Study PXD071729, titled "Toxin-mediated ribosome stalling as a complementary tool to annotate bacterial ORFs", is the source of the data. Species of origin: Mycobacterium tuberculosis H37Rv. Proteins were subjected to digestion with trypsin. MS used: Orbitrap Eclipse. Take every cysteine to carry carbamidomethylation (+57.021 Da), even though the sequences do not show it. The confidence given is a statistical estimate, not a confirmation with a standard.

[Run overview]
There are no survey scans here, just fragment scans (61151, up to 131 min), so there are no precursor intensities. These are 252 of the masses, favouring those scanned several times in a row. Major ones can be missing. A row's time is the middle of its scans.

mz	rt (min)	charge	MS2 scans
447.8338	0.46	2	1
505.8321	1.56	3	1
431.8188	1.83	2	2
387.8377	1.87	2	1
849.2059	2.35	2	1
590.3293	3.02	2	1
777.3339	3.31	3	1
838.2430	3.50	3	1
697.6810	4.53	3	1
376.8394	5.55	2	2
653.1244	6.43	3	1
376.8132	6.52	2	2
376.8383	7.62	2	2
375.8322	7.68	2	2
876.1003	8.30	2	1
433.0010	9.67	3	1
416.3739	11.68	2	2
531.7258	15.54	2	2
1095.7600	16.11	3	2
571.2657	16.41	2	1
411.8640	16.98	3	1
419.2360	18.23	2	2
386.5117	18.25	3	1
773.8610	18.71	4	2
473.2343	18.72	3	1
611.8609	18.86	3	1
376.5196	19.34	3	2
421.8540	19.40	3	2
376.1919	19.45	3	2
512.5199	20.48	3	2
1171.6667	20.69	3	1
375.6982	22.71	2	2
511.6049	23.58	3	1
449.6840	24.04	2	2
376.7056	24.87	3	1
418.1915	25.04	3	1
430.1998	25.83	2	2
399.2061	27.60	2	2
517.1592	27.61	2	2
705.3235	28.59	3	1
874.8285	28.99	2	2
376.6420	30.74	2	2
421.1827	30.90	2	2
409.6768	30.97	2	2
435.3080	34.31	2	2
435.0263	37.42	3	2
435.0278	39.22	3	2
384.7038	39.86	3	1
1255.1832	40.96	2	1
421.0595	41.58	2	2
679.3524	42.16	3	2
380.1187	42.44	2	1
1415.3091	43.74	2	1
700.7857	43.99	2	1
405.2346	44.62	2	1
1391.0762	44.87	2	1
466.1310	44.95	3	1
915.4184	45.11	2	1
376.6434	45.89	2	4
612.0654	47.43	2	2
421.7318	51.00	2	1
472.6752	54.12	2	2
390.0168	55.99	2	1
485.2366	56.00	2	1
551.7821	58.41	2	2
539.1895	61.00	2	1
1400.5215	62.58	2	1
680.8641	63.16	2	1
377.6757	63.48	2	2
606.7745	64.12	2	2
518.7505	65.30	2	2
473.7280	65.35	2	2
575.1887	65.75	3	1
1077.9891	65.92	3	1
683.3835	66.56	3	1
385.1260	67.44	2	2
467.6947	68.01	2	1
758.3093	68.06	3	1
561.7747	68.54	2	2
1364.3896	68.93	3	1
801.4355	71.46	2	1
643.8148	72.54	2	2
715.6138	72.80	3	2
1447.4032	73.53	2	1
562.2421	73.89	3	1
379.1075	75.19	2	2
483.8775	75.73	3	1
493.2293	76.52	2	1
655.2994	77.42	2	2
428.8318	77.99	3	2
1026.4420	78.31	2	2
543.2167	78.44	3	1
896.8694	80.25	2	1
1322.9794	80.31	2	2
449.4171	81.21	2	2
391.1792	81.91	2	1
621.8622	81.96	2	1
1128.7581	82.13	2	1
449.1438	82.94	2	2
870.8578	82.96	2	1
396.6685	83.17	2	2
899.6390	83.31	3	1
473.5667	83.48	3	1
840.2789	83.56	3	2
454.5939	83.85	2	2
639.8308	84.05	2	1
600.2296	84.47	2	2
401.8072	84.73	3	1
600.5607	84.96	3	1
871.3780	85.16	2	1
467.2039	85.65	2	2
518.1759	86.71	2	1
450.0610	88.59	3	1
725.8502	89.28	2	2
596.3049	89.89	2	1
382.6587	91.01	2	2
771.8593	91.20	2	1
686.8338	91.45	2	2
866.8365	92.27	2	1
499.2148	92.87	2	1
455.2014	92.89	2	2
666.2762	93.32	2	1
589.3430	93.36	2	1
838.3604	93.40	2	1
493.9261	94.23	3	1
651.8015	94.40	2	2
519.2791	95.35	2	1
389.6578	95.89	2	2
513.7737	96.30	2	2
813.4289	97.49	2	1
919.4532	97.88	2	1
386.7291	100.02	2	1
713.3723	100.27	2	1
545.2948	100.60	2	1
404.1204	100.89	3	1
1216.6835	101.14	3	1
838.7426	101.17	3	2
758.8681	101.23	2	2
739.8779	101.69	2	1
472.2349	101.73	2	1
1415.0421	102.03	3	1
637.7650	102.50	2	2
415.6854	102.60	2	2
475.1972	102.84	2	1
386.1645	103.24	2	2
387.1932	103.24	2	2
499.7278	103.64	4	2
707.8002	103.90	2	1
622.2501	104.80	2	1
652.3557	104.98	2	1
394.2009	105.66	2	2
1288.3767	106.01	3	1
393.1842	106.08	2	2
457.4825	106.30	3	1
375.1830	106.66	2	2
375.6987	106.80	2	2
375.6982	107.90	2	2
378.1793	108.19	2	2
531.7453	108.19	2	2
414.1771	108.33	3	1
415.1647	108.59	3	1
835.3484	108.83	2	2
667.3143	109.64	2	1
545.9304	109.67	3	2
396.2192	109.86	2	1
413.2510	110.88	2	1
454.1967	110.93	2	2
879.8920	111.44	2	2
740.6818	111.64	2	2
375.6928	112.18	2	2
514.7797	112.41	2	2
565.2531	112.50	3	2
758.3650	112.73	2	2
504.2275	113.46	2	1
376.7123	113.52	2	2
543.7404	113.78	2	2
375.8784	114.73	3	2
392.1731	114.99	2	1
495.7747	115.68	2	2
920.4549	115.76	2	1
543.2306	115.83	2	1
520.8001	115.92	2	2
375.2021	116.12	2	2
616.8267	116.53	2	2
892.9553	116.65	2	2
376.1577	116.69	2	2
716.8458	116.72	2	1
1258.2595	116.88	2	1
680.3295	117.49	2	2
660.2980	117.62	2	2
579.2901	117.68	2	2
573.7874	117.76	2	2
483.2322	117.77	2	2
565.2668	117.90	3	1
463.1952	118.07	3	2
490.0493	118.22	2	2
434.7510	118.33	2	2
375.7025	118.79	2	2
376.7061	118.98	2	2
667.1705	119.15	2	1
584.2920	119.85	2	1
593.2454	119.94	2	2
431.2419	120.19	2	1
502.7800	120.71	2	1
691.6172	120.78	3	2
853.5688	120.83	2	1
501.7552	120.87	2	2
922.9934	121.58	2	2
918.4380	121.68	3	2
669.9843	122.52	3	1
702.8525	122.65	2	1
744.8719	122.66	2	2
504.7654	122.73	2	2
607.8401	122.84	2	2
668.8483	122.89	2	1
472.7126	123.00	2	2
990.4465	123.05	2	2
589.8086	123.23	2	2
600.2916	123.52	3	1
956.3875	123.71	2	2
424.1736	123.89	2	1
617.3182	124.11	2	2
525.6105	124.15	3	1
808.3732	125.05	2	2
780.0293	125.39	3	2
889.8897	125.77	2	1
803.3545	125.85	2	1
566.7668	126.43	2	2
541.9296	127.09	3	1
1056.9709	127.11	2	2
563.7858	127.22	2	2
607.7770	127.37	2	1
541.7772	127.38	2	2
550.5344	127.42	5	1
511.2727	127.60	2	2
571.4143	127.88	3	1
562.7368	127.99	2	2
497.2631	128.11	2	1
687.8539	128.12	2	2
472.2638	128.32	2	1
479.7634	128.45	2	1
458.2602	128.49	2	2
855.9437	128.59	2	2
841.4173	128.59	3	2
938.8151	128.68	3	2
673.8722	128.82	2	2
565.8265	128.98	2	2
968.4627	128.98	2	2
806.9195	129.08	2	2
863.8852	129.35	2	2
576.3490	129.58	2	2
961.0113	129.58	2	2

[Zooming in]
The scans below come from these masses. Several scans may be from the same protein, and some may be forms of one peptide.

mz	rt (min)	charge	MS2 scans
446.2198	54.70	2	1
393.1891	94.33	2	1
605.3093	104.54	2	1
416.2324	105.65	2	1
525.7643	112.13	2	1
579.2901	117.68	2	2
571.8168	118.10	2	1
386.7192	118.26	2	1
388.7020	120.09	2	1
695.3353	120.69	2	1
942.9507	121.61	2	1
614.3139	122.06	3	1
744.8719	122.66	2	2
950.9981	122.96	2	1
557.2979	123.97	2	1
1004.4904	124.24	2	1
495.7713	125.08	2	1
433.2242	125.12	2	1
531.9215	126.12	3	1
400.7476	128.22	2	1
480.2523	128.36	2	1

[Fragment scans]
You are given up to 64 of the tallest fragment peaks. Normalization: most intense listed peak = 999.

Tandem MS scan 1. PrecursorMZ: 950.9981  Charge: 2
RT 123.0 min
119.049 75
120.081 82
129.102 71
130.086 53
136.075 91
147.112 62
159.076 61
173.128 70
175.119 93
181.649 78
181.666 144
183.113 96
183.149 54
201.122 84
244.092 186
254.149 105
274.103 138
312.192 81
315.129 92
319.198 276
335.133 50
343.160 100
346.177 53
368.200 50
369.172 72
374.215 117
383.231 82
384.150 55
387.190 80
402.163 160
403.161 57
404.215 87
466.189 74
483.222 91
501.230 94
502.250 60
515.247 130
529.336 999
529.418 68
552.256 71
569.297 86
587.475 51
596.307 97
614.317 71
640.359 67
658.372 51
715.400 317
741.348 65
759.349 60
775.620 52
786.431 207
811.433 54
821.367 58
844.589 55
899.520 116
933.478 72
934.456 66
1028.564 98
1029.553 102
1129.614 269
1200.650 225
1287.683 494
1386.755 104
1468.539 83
Assignments:
129.10 → y1-18
130.09 → y1-17
147.11 → y1
159.08 → int(SA)
173.13 → a2
183.11 → b2-18
201.12 → b2
244.09 → int(DQ)
254.15 → b3-18
274.10 → int(SAD)
312.19 → int(PIT)
315.13 → int(ADQ)
319.20 → y3
343.16 → int(DQV)
383.23 → int(PITA)
387.19 → b4
402.16 → int(SADQ)
515.25 → b5
529.34 → y5
596.31 → b6-18
614.32 → b6
715.40 → y7
786.43 → y8
899.52 → y9
1028.56 → y10
1129.61 → y11
1200.65 → y12
1287.68 → y13
1386.76 → y14
ID: LSADQVSATELAGEPITAK
Probability: 99%
Runners-up: nothing close

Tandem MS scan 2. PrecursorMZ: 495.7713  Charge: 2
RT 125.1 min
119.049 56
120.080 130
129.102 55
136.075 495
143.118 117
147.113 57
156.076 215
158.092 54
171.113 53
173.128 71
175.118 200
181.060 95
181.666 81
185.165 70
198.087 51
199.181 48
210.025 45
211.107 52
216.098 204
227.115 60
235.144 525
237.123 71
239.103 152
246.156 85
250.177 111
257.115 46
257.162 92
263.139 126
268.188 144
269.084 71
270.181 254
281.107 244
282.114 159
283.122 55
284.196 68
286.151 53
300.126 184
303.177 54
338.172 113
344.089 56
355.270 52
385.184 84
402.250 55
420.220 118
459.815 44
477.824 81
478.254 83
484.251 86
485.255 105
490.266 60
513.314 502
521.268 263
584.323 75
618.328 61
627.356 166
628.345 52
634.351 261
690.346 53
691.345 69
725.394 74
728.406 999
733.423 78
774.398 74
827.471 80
Assignments:
136.08 → immonium Y
158.09 → y1-17
175.12 → y1
235.14 → a2
257.16 → y4^2
263.14 → b2
286.15 → y2-17
303.18 → y2
513.31 → y4
627.36 → y5
728.41 → y6
827.47 → y7
ID: YVTNPIQR
Probability: 99%
Runners-up: nothing close

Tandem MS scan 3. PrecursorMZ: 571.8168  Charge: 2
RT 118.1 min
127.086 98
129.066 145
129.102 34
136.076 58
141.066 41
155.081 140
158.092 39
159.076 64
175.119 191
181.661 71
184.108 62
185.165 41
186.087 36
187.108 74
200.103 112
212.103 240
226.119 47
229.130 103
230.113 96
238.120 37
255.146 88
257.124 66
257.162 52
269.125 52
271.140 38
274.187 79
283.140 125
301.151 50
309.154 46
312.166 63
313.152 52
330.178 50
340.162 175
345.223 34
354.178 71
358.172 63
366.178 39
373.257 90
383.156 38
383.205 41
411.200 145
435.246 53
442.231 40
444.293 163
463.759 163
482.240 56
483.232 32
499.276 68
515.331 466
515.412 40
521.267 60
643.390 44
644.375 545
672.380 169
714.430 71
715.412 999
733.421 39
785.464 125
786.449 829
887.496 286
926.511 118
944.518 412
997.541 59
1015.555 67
Assignments:
129.07 → b2
158.09 → y1-17
175.12 → y1
200.10 → b3
212.10 → int(AGT-18)
229.13 → a4
230.11 → int(AGT)
257.12 → b4
257.16 → y2-17
271.14 → int(AAQ)
274.19 → y2
301.15 → int(AAGT)
330.18 → a5
340.16 → b5-18
358.17 → b5
373.26 → y3
411.20 → b6-18
435.25 → y9-17^2
444.29 → y4
463.76 → y10-17^2
482.24 → b7-18
499.28 → y11-17^2
515.33 → y5
643.39 → y6
714.43 → y7
785.46 → y8
926.51 → y10-17
997.54 → y11-17
ID: GAAGTAAQAAVVR
Probability: 99%
Runners-up: nothing close

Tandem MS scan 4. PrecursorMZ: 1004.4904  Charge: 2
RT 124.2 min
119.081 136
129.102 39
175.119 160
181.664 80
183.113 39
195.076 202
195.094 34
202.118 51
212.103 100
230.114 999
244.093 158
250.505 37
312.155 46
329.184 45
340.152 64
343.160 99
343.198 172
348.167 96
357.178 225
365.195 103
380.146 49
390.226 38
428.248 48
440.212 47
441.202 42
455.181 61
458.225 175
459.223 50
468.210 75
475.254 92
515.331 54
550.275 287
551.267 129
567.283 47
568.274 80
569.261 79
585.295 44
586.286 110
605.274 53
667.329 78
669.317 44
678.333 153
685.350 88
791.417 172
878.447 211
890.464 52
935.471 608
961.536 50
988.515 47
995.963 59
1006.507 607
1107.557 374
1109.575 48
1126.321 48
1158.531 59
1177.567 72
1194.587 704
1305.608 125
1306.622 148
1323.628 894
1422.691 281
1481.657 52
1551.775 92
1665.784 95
Assignments:
175.12 → y1
202.12 → a2
212.10 → b2-18
230.11 → b2
244.09 → int(DQ)
329.18 → int(SLQ)
343.16 → int(DQV)
343.20 → b3
348.17 → y2-17
357.18 → int(QID)
365.20 → y2
440.21 → b4-18
441.20 → b4-17
458.23 → b4
550.28 → y4
568.27 → b5-18
569.26 → b5-17
586.29 → b5
678.33 → y5
685.35 → b6
791.42 → y6
878.45 → y7
935.47 → y8
1006.51 → y9
1107.56 → y10
1177.57 → y11-17
1194.59 → y11
1305.61 → y12-18
1306.62 → y12-18 13C
1323.63 → y12
1422.69 → y13
1665.78 → y15
ID: TQIDQVESTAGSLQGQW[Trp->Kynurenin]R
Probability: 90%
Runners-up: nothing close

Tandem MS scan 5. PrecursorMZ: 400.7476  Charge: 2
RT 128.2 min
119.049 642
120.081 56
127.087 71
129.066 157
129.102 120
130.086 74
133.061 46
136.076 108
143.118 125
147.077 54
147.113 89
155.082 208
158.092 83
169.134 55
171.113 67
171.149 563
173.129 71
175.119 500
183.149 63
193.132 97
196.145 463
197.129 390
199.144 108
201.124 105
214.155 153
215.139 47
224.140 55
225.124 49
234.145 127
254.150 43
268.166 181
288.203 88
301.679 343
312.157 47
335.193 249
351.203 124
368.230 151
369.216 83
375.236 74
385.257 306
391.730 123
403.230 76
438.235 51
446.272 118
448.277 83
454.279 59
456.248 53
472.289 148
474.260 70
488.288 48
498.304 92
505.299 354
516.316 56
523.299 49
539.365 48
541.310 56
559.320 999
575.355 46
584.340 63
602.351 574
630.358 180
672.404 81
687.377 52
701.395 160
Assignments:
129.10 → y1-18
130.09 → y1-17
147.11 → y1
171.15 → a2
199.14 → b2
234.15 → y2
254.15 → int(VPG)
268.17 → int(PGL)
301.68 → y6^2
335.19 → y3
369.22 → int(PGLT)
448.28 → y4
456.25 → int(PGLTS)
505.30 → y5
584.34 → y6-18
602.35 → y6
ID: VVPGLTSK
Probability: 99%
Runners-up: nothing close

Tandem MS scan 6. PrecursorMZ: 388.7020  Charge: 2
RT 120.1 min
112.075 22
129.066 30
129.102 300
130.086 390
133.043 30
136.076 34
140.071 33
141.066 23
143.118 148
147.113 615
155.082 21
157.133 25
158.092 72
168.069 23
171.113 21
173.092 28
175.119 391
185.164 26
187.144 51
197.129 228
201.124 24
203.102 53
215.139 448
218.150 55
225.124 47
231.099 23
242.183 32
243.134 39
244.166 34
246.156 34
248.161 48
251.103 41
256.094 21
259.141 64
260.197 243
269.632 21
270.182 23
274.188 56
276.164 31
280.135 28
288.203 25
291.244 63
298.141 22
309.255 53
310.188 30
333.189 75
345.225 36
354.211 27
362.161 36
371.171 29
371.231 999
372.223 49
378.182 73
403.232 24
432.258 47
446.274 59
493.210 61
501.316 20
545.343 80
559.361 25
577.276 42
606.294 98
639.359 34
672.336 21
Assignments:
129.10 → y1-18
130.09 → y1-17
133.04 → immonium C(cam)
143.12 → a2
147.11 → y1
171.11 → b2
201.12 → y2-17
218.15 → y2
378.18 → y3
493.21 → y4
606.29 → y5
ID: AVLDCAK
Probability: 98%
Runners-up: nothing close

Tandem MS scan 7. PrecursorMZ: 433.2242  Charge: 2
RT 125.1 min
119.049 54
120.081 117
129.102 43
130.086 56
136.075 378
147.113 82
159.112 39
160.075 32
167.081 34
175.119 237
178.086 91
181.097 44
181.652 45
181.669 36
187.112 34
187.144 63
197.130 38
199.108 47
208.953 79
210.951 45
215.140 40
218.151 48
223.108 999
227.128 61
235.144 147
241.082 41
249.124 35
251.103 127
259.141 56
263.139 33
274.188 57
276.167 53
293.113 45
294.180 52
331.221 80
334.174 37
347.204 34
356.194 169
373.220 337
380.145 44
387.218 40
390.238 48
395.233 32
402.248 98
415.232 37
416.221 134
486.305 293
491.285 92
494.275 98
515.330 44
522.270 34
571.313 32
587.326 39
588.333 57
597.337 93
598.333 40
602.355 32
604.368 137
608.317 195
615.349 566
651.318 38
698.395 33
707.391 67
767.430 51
Assignments:
136.08 → immonium Y
175.12 → y1
181.10 → int(PT-18)
199.11 → int(PT)
223.11 → a2
235.14 → y4-17^2
251.10 → b2
259.14 → y2-17
276.17 → y2
293.11 → int(YE)
356.19 → y3-17
373.22 → y3
380.15 → b3
486.31 → y4
597.34 → y5-18
615.35 → y5
ID: SYELPTR
Probability: 99%
Runners-up: nothing close

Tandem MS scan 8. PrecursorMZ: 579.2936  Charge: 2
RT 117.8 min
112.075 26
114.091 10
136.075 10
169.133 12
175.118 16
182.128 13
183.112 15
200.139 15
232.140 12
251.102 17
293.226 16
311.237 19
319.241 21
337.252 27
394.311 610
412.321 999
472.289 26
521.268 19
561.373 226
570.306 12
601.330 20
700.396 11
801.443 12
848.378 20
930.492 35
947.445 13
Assignments:
175.12 → y1
232.14 → y2
848.38 → y8
947.45 → y9
ID: IPVDGEVTDGR
Probability: 90%
Runners-up: nothing close

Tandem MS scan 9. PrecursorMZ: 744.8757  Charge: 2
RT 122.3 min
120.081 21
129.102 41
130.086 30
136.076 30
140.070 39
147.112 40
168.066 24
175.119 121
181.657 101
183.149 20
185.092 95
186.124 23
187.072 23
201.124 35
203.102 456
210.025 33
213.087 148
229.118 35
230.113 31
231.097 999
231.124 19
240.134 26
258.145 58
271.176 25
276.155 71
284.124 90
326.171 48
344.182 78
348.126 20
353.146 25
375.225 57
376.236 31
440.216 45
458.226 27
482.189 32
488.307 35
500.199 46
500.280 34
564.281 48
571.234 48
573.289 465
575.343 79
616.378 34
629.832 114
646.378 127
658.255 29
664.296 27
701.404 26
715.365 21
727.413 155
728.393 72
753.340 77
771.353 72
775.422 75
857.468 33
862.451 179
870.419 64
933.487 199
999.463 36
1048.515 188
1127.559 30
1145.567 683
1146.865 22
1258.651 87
Assignments:
129.10 → y1-18
130.09 → y1-17
147.11 → y1
187.07 → int(DA)
201.12 → int(SL)
203.10 → a2
213.09 → b2-18
229.12 → int(VE)
231.10 → b2
258.15 → y2-18
276.16 → y2
284.12 → int(PDA)
326.17 → b3-18
344.18 → b3
375.23 → y3
488.31 → y4
500.20 → int(PDASE)
564.28 → y11-18^2
571.23 → int(PDASEA)
573.29 → y11^2
575.34 → y5
629.83 → y12^2
646.38 → y6
775.42 → y7
862.45 → y8
933.49 → y9
1048.52 → y10
1127.56 → y11-18
1145.57 → y11
1258.65 → y12
ID: TELPDASEASLVEK
Probability: 99%
Runners-up: nothing close

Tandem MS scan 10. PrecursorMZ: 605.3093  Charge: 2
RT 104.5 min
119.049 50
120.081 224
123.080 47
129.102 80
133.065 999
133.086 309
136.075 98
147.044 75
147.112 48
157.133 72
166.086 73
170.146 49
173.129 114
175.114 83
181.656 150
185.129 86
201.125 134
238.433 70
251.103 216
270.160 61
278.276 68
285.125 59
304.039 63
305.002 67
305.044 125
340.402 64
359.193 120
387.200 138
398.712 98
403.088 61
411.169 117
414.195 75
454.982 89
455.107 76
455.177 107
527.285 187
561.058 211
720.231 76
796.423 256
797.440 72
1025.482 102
Assignments:
129.10 → y1-18
147.11 → y1
157.13 → a2
185.13 → b2
359.19 → y3
398.71 → y8^2
414.20 → b4
527.29 → y5
796.42 → y8
1025.48 → y10
ID: LANDPTAPAPDK
Probability: 90%
Runners-up: nothing close

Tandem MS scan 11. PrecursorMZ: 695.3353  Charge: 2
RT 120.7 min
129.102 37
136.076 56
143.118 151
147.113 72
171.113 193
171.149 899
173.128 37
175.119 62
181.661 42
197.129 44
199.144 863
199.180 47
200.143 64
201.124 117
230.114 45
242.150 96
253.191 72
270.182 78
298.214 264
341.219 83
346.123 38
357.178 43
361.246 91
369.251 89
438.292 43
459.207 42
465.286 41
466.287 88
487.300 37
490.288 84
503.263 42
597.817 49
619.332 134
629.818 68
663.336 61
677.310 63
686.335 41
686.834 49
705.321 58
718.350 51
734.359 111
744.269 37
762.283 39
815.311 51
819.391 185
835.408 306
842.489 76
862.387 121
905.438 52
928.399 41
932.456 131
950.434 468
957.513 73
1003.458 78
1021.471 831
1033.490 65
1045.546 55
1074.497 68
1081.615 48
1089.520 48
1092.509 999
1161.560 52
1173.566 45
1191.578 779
Assignments:
175.12 → y1
487.30 → y5
597.82 → y13-64^2
629.82 → y13^2
663.34 → precursor-64^2
686.34 → precursor-18^2
686.83 → precursor-18^2 13C
842.49 → y9
957.51 → y10
1161.56 → y12
ID: MPGM[Oxidation]DGAQVAAAVR
Probability: 65%
Runners-up: nothing close
Another precursor seems to contribute: VVVAADTDEETLK (2+, m/z 695.36): y1 147.11, b2 199.14, b3 298.21, y3 361.25, b4 369.25, y4 490.29, y5 619.33, y6 734.36, y7 835.41, y8 950.43, y9 1021.47, y10 1092.51, y11 1191.58

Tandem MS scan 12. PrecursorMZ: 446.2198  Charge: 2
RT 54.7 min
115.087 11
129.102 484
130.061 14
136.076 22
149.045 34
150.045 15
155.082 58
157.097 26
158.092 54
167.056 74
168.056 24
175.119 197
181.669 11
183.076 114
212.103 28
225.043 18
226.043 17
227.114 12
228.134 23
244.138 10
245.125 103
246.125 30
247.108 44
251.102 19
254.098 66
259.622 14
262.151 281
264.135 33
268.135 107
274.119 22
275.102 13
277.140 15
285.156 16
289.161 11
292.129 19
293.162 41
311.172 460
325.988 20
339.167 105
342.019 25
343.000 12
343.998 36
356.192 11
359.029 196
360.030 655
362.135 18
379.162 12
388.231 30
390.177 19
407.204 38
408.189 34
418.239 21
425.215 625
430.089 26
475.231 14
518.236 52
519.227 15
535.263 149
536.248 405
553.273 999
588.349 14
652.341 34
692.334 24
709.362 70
Assignments:
129.10 → int(GV-28)
136.08 → immonium Y
155.08 → a2
157.10 → int(GV)
158.09 → y1-17
175.12 → y1
183.08 → b2
212.10 → a3
228.13 → int(VQ)
244.14 → y2-18
245.13 → y2-17
251.10 → int(YS)
262.15 → y2
264.14 → int(QY-28)
268.14 → y4-18^2
277.14 → y4^2
285.16 → int(GVQ)
292.13 → int(QY)
311.17 → a4
339.17 → b4
356.19 → int(AGVQ)
379.16 → int(QYS)
407.20 → y3-18
408.19 → y3-17
425.22 → y3
535.26 → y4-18
536.25 → y4-17
553.27 → y4
652.34 → y5
692.33 → y6-17
709.36 → y6
ID: [Gln->pyro-Glu]-QAGVQYSR
Probability: 99%
Runners-up: nothing close

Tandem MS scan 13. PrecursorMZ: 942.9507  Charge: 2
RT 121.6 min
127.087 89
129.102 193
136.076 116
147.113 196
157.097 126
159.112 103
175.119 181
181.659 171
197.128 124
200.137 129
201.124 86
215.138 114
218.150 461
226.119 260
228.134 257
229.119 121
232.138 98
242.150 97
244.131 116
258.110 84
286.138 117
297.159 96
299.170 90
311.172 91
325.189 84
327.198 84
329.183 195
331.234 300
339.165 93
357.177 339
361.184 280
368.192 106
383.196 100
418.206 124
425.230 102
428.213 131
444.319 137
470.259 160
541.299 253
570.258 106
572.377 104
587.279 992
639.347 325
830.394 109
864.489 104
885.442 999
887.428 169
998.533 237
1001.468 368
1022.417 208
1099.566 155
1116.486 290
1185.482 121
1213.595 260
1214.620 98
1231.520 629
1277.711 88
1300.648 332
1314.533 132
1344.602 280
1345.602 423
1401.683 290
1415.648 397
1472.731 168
Assignments:
175.12 → y1
200.14 → a3
226.12 → int(SGV-18)
228.13 → b3
244.13 → int(SGV)
286.14 → int(GVE)
329.18 → a4
339.17 → b4-18
357.18 → b4
361.18 → y3
470.26 → b5
541.30 → b6
570.26 → y5-17
587.28 → y5
830.39 → y8
887.43 → y9
1001.47 → y10
1116.49 → y11
1231.52 → y12
1344.60 → y13
1345.60 → y13 13C
1415.65 → y14
ID: AGVEIAIDDNGSGVPEGER
Probability: 99%
Runners-up: nothing close

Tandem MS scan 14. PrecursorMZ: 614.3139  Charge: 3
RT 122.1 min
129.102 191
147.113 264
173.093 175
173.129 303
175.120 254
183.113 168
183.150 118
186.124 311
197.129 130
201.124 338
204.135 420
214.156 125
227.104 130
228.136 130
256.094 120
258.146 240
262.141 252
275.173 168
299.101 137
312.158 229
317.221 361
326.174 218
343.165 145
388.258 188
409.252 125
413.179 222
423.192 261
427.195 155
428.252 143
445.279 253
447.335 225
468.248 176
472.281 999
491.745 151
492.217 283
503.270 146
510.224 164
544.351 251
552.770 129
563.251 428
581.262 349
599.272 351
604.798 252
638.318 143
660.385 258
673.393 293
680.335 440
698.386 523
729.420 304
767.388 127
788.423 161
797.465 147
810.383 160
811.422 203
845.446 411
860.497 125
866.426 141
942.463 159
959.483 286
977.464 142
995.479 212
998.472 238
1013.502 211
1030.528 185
Assignments:
129.10 → y1-18
147.11 → y1
186.12 → y2-18
204.14 → y2
227.10 → b2
258.15 → int(SAV)
312.16 → int(PVD)
317.22 → y3
326.17 → b3
423.19 → b4-18
428.25 → y4-17
445.28 → y4
510.22 → b5-18
544.35 → y5
581.26 → b6-18
599.27 → b6
673.39 → y6
680.34 → b7-18
788.42 → y7
811.42 → b8
845.45 → y8
942.46 → y9-17
959.48 → y9
1013.50 → y10-17
1030.53 → y10
ID: EPVDSAVLANGDEVQIGK
Probability: 99%
Runners-up: nothing close

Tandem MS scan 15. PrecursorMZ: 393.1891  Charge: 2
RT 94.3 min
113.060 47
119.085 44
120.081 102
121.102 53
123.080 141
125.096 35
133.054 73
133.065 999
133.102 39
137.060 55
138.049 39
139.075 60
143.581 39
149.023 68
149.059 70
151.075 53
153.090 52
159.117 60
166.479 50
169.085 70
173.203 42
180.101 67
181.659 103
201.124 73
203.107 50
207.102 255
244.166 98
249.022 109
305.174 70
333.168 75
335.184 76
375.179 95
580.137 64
Assignments: -
ID: no reliable match

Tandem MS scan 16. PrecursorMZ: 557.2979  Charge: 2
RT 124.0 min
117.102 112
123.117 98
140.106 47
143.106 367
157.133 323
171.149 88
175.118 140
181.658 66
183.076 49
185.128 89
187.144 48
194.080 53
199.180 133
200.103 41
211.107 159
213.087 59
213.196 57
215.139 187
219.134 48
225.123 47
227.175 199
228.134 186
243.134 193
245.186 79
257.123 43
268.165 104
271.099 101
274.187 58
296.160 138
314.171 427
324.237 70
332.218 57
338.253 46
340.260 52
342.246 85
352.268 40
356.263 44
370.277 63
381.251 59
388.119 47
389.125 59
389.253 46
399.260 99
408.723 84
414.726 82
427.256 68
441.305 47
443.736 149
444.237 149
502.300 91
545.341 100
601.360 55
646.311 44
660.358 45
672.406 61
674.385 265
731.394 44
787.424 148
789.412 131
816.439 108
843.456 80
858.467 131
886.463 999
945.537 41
Assignments:
175.12 → y1
211.11 → b2-17
228.13 → b2
389.25 → y3
443.74 → y8^2
444.24 → y8^2 13C
545.34 → y5
674.39 → y6
789.41 → y7
886.46 → y8
ID: VQPDEGVTLR
Probability: 99%
Runners-up: nothing close

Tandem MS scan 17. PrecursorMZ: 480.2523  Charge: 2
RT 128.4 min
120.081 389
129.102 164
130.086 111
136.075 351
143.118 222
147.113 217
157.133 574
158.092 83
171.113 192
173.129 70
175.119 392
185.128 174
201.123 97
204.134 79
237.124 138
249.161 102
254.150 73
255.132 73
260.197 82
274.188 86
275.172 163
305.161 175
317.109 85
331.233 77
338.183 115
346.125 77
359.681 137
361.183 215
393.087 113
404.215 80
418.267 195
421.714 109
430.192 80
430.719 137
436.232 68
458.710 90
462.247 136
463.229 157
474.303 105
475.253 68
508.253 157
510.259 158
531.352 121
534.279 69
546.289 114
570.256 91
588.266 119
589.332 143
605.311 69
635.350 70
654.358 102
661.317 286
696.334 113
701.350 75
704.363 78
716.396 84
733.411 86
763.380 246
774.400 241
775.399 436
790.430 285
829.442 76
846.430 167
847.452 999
Assignments:
158.09 → y1-17
175.12 → y1
254.15 → b3
274.19 → y2
421.71 → y8-18^2
430.72 → y8^2
605.31 → y5
763.38 → y7
ID: VPGTAMEVR
Probability: 90%
Runners-up: nothing close
Another precursor seems to contribute: ALIDAAEAGK (2+, m/z 479.76): y1 147.11, b2 185.13, y2 204.13, y3 275.17, y4 404.22, y5 475.25, y6 546.29, y7 661.32, y8 774.40

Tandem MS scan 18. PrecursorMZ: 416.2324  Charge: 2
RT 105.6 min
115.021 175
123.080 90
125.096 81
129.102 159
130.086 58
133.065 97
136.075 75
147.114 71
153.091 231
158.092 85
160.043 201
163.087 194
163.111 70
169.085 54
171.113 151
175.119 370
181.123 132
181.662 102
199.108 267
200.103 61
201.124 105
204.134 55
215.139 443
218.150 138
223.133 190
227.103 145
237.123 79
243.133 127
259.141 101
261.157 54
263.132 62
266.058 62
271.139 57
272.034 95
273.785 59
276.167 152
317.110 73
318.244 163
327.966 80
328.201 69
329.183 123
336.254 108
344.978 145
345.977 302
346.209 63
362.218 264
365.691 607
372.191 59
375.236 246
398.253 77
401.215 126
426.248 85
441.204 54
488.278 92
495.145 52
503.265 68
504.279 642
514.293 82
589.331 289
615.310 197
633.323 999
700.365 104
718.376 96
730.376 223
Assignments:
129.10 → y1-18
130.09 → y1-17
147.11 → y1
201.12 → y2-17
215.14 → a2
218.15 → y2
243.13 → b2
329.18 → y3-17
346.21 → y3
488.28 → y5
589.33 → y6
700.37 → y7-18
718.38 → y7
ID: LETAAQAK
Probability: 99%
Runners-up: nothing close

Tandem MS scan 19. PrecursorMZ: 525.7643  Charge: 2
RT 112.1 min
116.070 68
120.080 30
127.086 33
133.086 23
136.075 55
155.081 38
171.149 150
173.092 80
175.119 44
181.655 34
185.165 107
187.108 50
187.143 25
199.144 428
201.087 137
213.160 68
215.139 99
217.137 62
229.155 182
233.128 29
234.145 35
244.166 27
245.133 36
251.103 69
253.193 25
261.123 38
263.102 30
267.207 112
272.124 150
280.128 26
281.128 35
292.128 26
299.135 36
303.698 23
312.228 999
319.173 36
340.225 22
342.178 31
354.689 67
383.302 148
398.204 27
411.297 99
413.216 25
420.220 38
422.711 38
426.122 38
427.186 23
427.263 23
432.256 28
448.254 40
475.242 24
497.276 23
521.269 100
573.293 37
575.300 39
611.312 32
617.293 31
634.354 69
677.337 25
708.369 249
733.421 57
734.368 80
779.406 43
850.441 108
Assignments:
136.08 → immonium Y
173.09 → a2
175.12 → y1
201.09 → b2
272.12 → b3
354.69 → y6^2
448.25 → y4
611.31 → y5
708.37 → y6
779.41 → y7
850.44 → y8
ID: AEAAPYVSSR
Probability: 99%
Runners-up: nothing close

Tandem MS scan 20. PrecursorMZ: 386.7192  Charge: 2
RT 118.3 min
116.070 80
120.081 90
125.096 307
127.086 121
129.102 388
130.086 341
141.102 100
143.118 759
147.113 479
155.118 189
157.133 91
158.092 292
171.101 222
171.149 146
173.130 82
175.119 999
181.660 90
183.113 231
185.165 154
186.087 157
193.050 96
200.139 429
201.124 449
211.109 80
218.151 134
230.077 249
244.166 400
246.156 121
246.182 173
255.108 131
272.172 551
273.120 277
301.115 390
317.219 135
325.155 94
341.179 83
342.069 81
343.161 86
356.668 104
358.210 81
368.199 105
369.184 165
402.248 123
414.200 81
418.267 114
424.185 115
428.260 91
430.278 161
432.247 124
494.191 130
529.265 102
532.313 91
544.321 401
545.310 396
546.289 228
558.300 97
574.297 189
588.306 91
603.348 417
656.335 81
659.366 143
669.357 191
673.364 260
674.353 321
Assignments:
158.09 → y1-17
175.12 → y1
201.12 → a2
211.11 → b2-18
246.16 → y2
325.16 → b3-18
343.16 → b3
414.20 → b4
430.28 → y4
544.32 → y5
656.34 → y6-17
673.36 → y6
ID: VENAIAR
Probability: 99%
Runners-up: nothing close

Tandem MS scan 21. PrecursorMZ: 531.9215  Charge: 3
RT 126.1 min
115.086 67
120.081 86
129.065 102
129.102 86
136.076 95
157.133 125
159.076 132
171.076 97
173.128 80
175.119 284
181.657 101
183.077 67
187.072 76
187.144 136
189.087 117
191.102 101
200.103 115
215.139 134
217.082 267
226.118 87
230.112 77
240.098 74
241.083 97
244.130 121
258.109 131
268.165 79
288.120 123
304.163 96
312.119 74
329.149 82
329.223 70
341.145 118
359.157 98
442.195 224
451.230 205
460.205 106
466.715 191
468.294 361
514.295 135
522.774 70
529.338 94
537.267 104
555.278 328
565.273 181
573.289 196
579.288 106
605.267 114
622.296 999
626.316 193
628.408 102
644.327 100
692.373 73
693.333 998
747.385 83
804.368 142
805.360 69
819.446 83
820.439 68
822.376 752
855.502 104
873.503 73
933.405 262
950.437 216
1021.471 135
Assignments:
120.08 → immonium F
129.07 → int(AG)
159.08 → int(DA-28)
175.12 → y1
187.07 → int(DA)
187.14 → int(TL-28)
189.09 → a2
200.10 → int(AQ)
215.14 → int(TL)
217.08 → b2
226.12 → y3^2
230.11 → int(QE-28)
240.10 → int(QE-18)
244.13 → int(AAT)
258.11 → int(QE)
288.12 → b3
304.16 → y2
329.15 → int(AQE)
341.15 → b4-18
359.16 → b4
442.20 → b5-18
451.23 → y3
460.21 → b5
466.72 → y8-18^2
555.28 → b6-18
565.27 → y4
573.29 → b6
605.27 → y5-17
622.30 → y5
626.32 → b7-18
644.33 → b7
693.33 → y6
804.37 → y7-18
822.38 → y7
933.41 → y8-17
950.44 → y8
1021.47 → y9
ID: TDAATLAQEAGNFER
Probability: 99%
Runners-up: nothing close

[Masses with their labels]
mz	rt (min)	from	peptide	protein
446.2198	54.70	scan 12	[Gln->pyro-Glu]-QAGVQYSR	esxB
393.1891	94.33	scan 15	unlabelled	-
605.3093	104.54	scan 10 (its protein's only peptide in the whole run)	LANDPTAPAPDK	chp2 (rests on one peptide)
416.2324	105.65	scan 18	LETAAQAK	argS
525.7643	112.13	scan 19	AEAAPYVSSR	Conserved protein (O06389)
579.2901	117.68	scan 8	IPVDGEVTDGR	ctpV
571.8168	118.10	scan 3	GAAGTAAQAAVVR	esxB
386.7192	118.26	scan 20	VENAIAR	argS
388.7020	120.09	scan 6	AVLDCAK	narL
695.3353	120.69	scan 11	MPGM[Oxidation]DGAQVAAAVR (uncertain)	narL, if the peptide is right
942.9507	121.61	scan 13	AGVEIAIDDNGSGVPEGER	prrB
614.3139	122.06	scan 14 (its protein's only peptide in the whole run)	EPVDSAVLANGDEVQIGK	garA (rests on one peptide)
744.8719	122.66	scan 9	TELPDASEASLVEK	Probable short-chain type dehydrogenase/reductase (I6Y9I3)
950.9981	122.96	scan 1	LSADQVSATELAGEPITAK	pgmA
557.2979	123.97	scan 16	VQPDEGVTLR	zwf2
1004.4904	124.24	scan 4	TQIDQVESTAGSLQGQW[Trp->Kynurenin]R	esxB
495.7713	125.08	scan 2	YVTNPIQR	Conserved protein (O06389)
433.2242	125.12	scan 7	SYELPTR	narL
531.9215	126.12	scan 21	TDAATLAQEAGNFER	esxB
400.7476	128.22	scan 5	VVPGLTSK	Probable short-chain type dehydrogenase/reductase (I6Y9I3)
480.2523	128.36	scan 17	VPGTAMEVR	zwf2

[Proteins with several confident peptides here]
- Scans 2 and 19: 2 peptides of Conserved protein (Rv0523c, O06389). These scans cover residues 13-20 and 102-111 of its 131 residues.
- Scans 3, 4, 12 and 21: 4 peptides of ESAT-6-like protein EsxB (esxB, P9WNK5). These scans cover residues 6-20, 27-57 and 78-85 of its 100 residues.
- Scans 5 and 9: 2 peptides of Probable short-chain type dehydrogenase/reductase (Rv2509, I6Y9I3). These scans cover residues 192-205 and 233-240 of its 268 residues.
- Scans 6 and 7: 2 peptides of Probable transcriptional regulatory protein NarL (narL, P9WGM5). These scans cover residues 78-84 and 121-127 of its 216 residues. Scan 11 may belong here too.
- Scans 16 and 17: 2 peptides of Glucose-6-phosphate 1-dehydrogenase 2 (zwf2, P9WN73). These scans cover residues 404-413 and 418-426 of its 514 residues.
- Scans 18 and 20: 2 peptides of Arginine--tRNA ligase (argS, P9WFW5). These scans cover residues 93-100 and 264-270 of its 550 residues.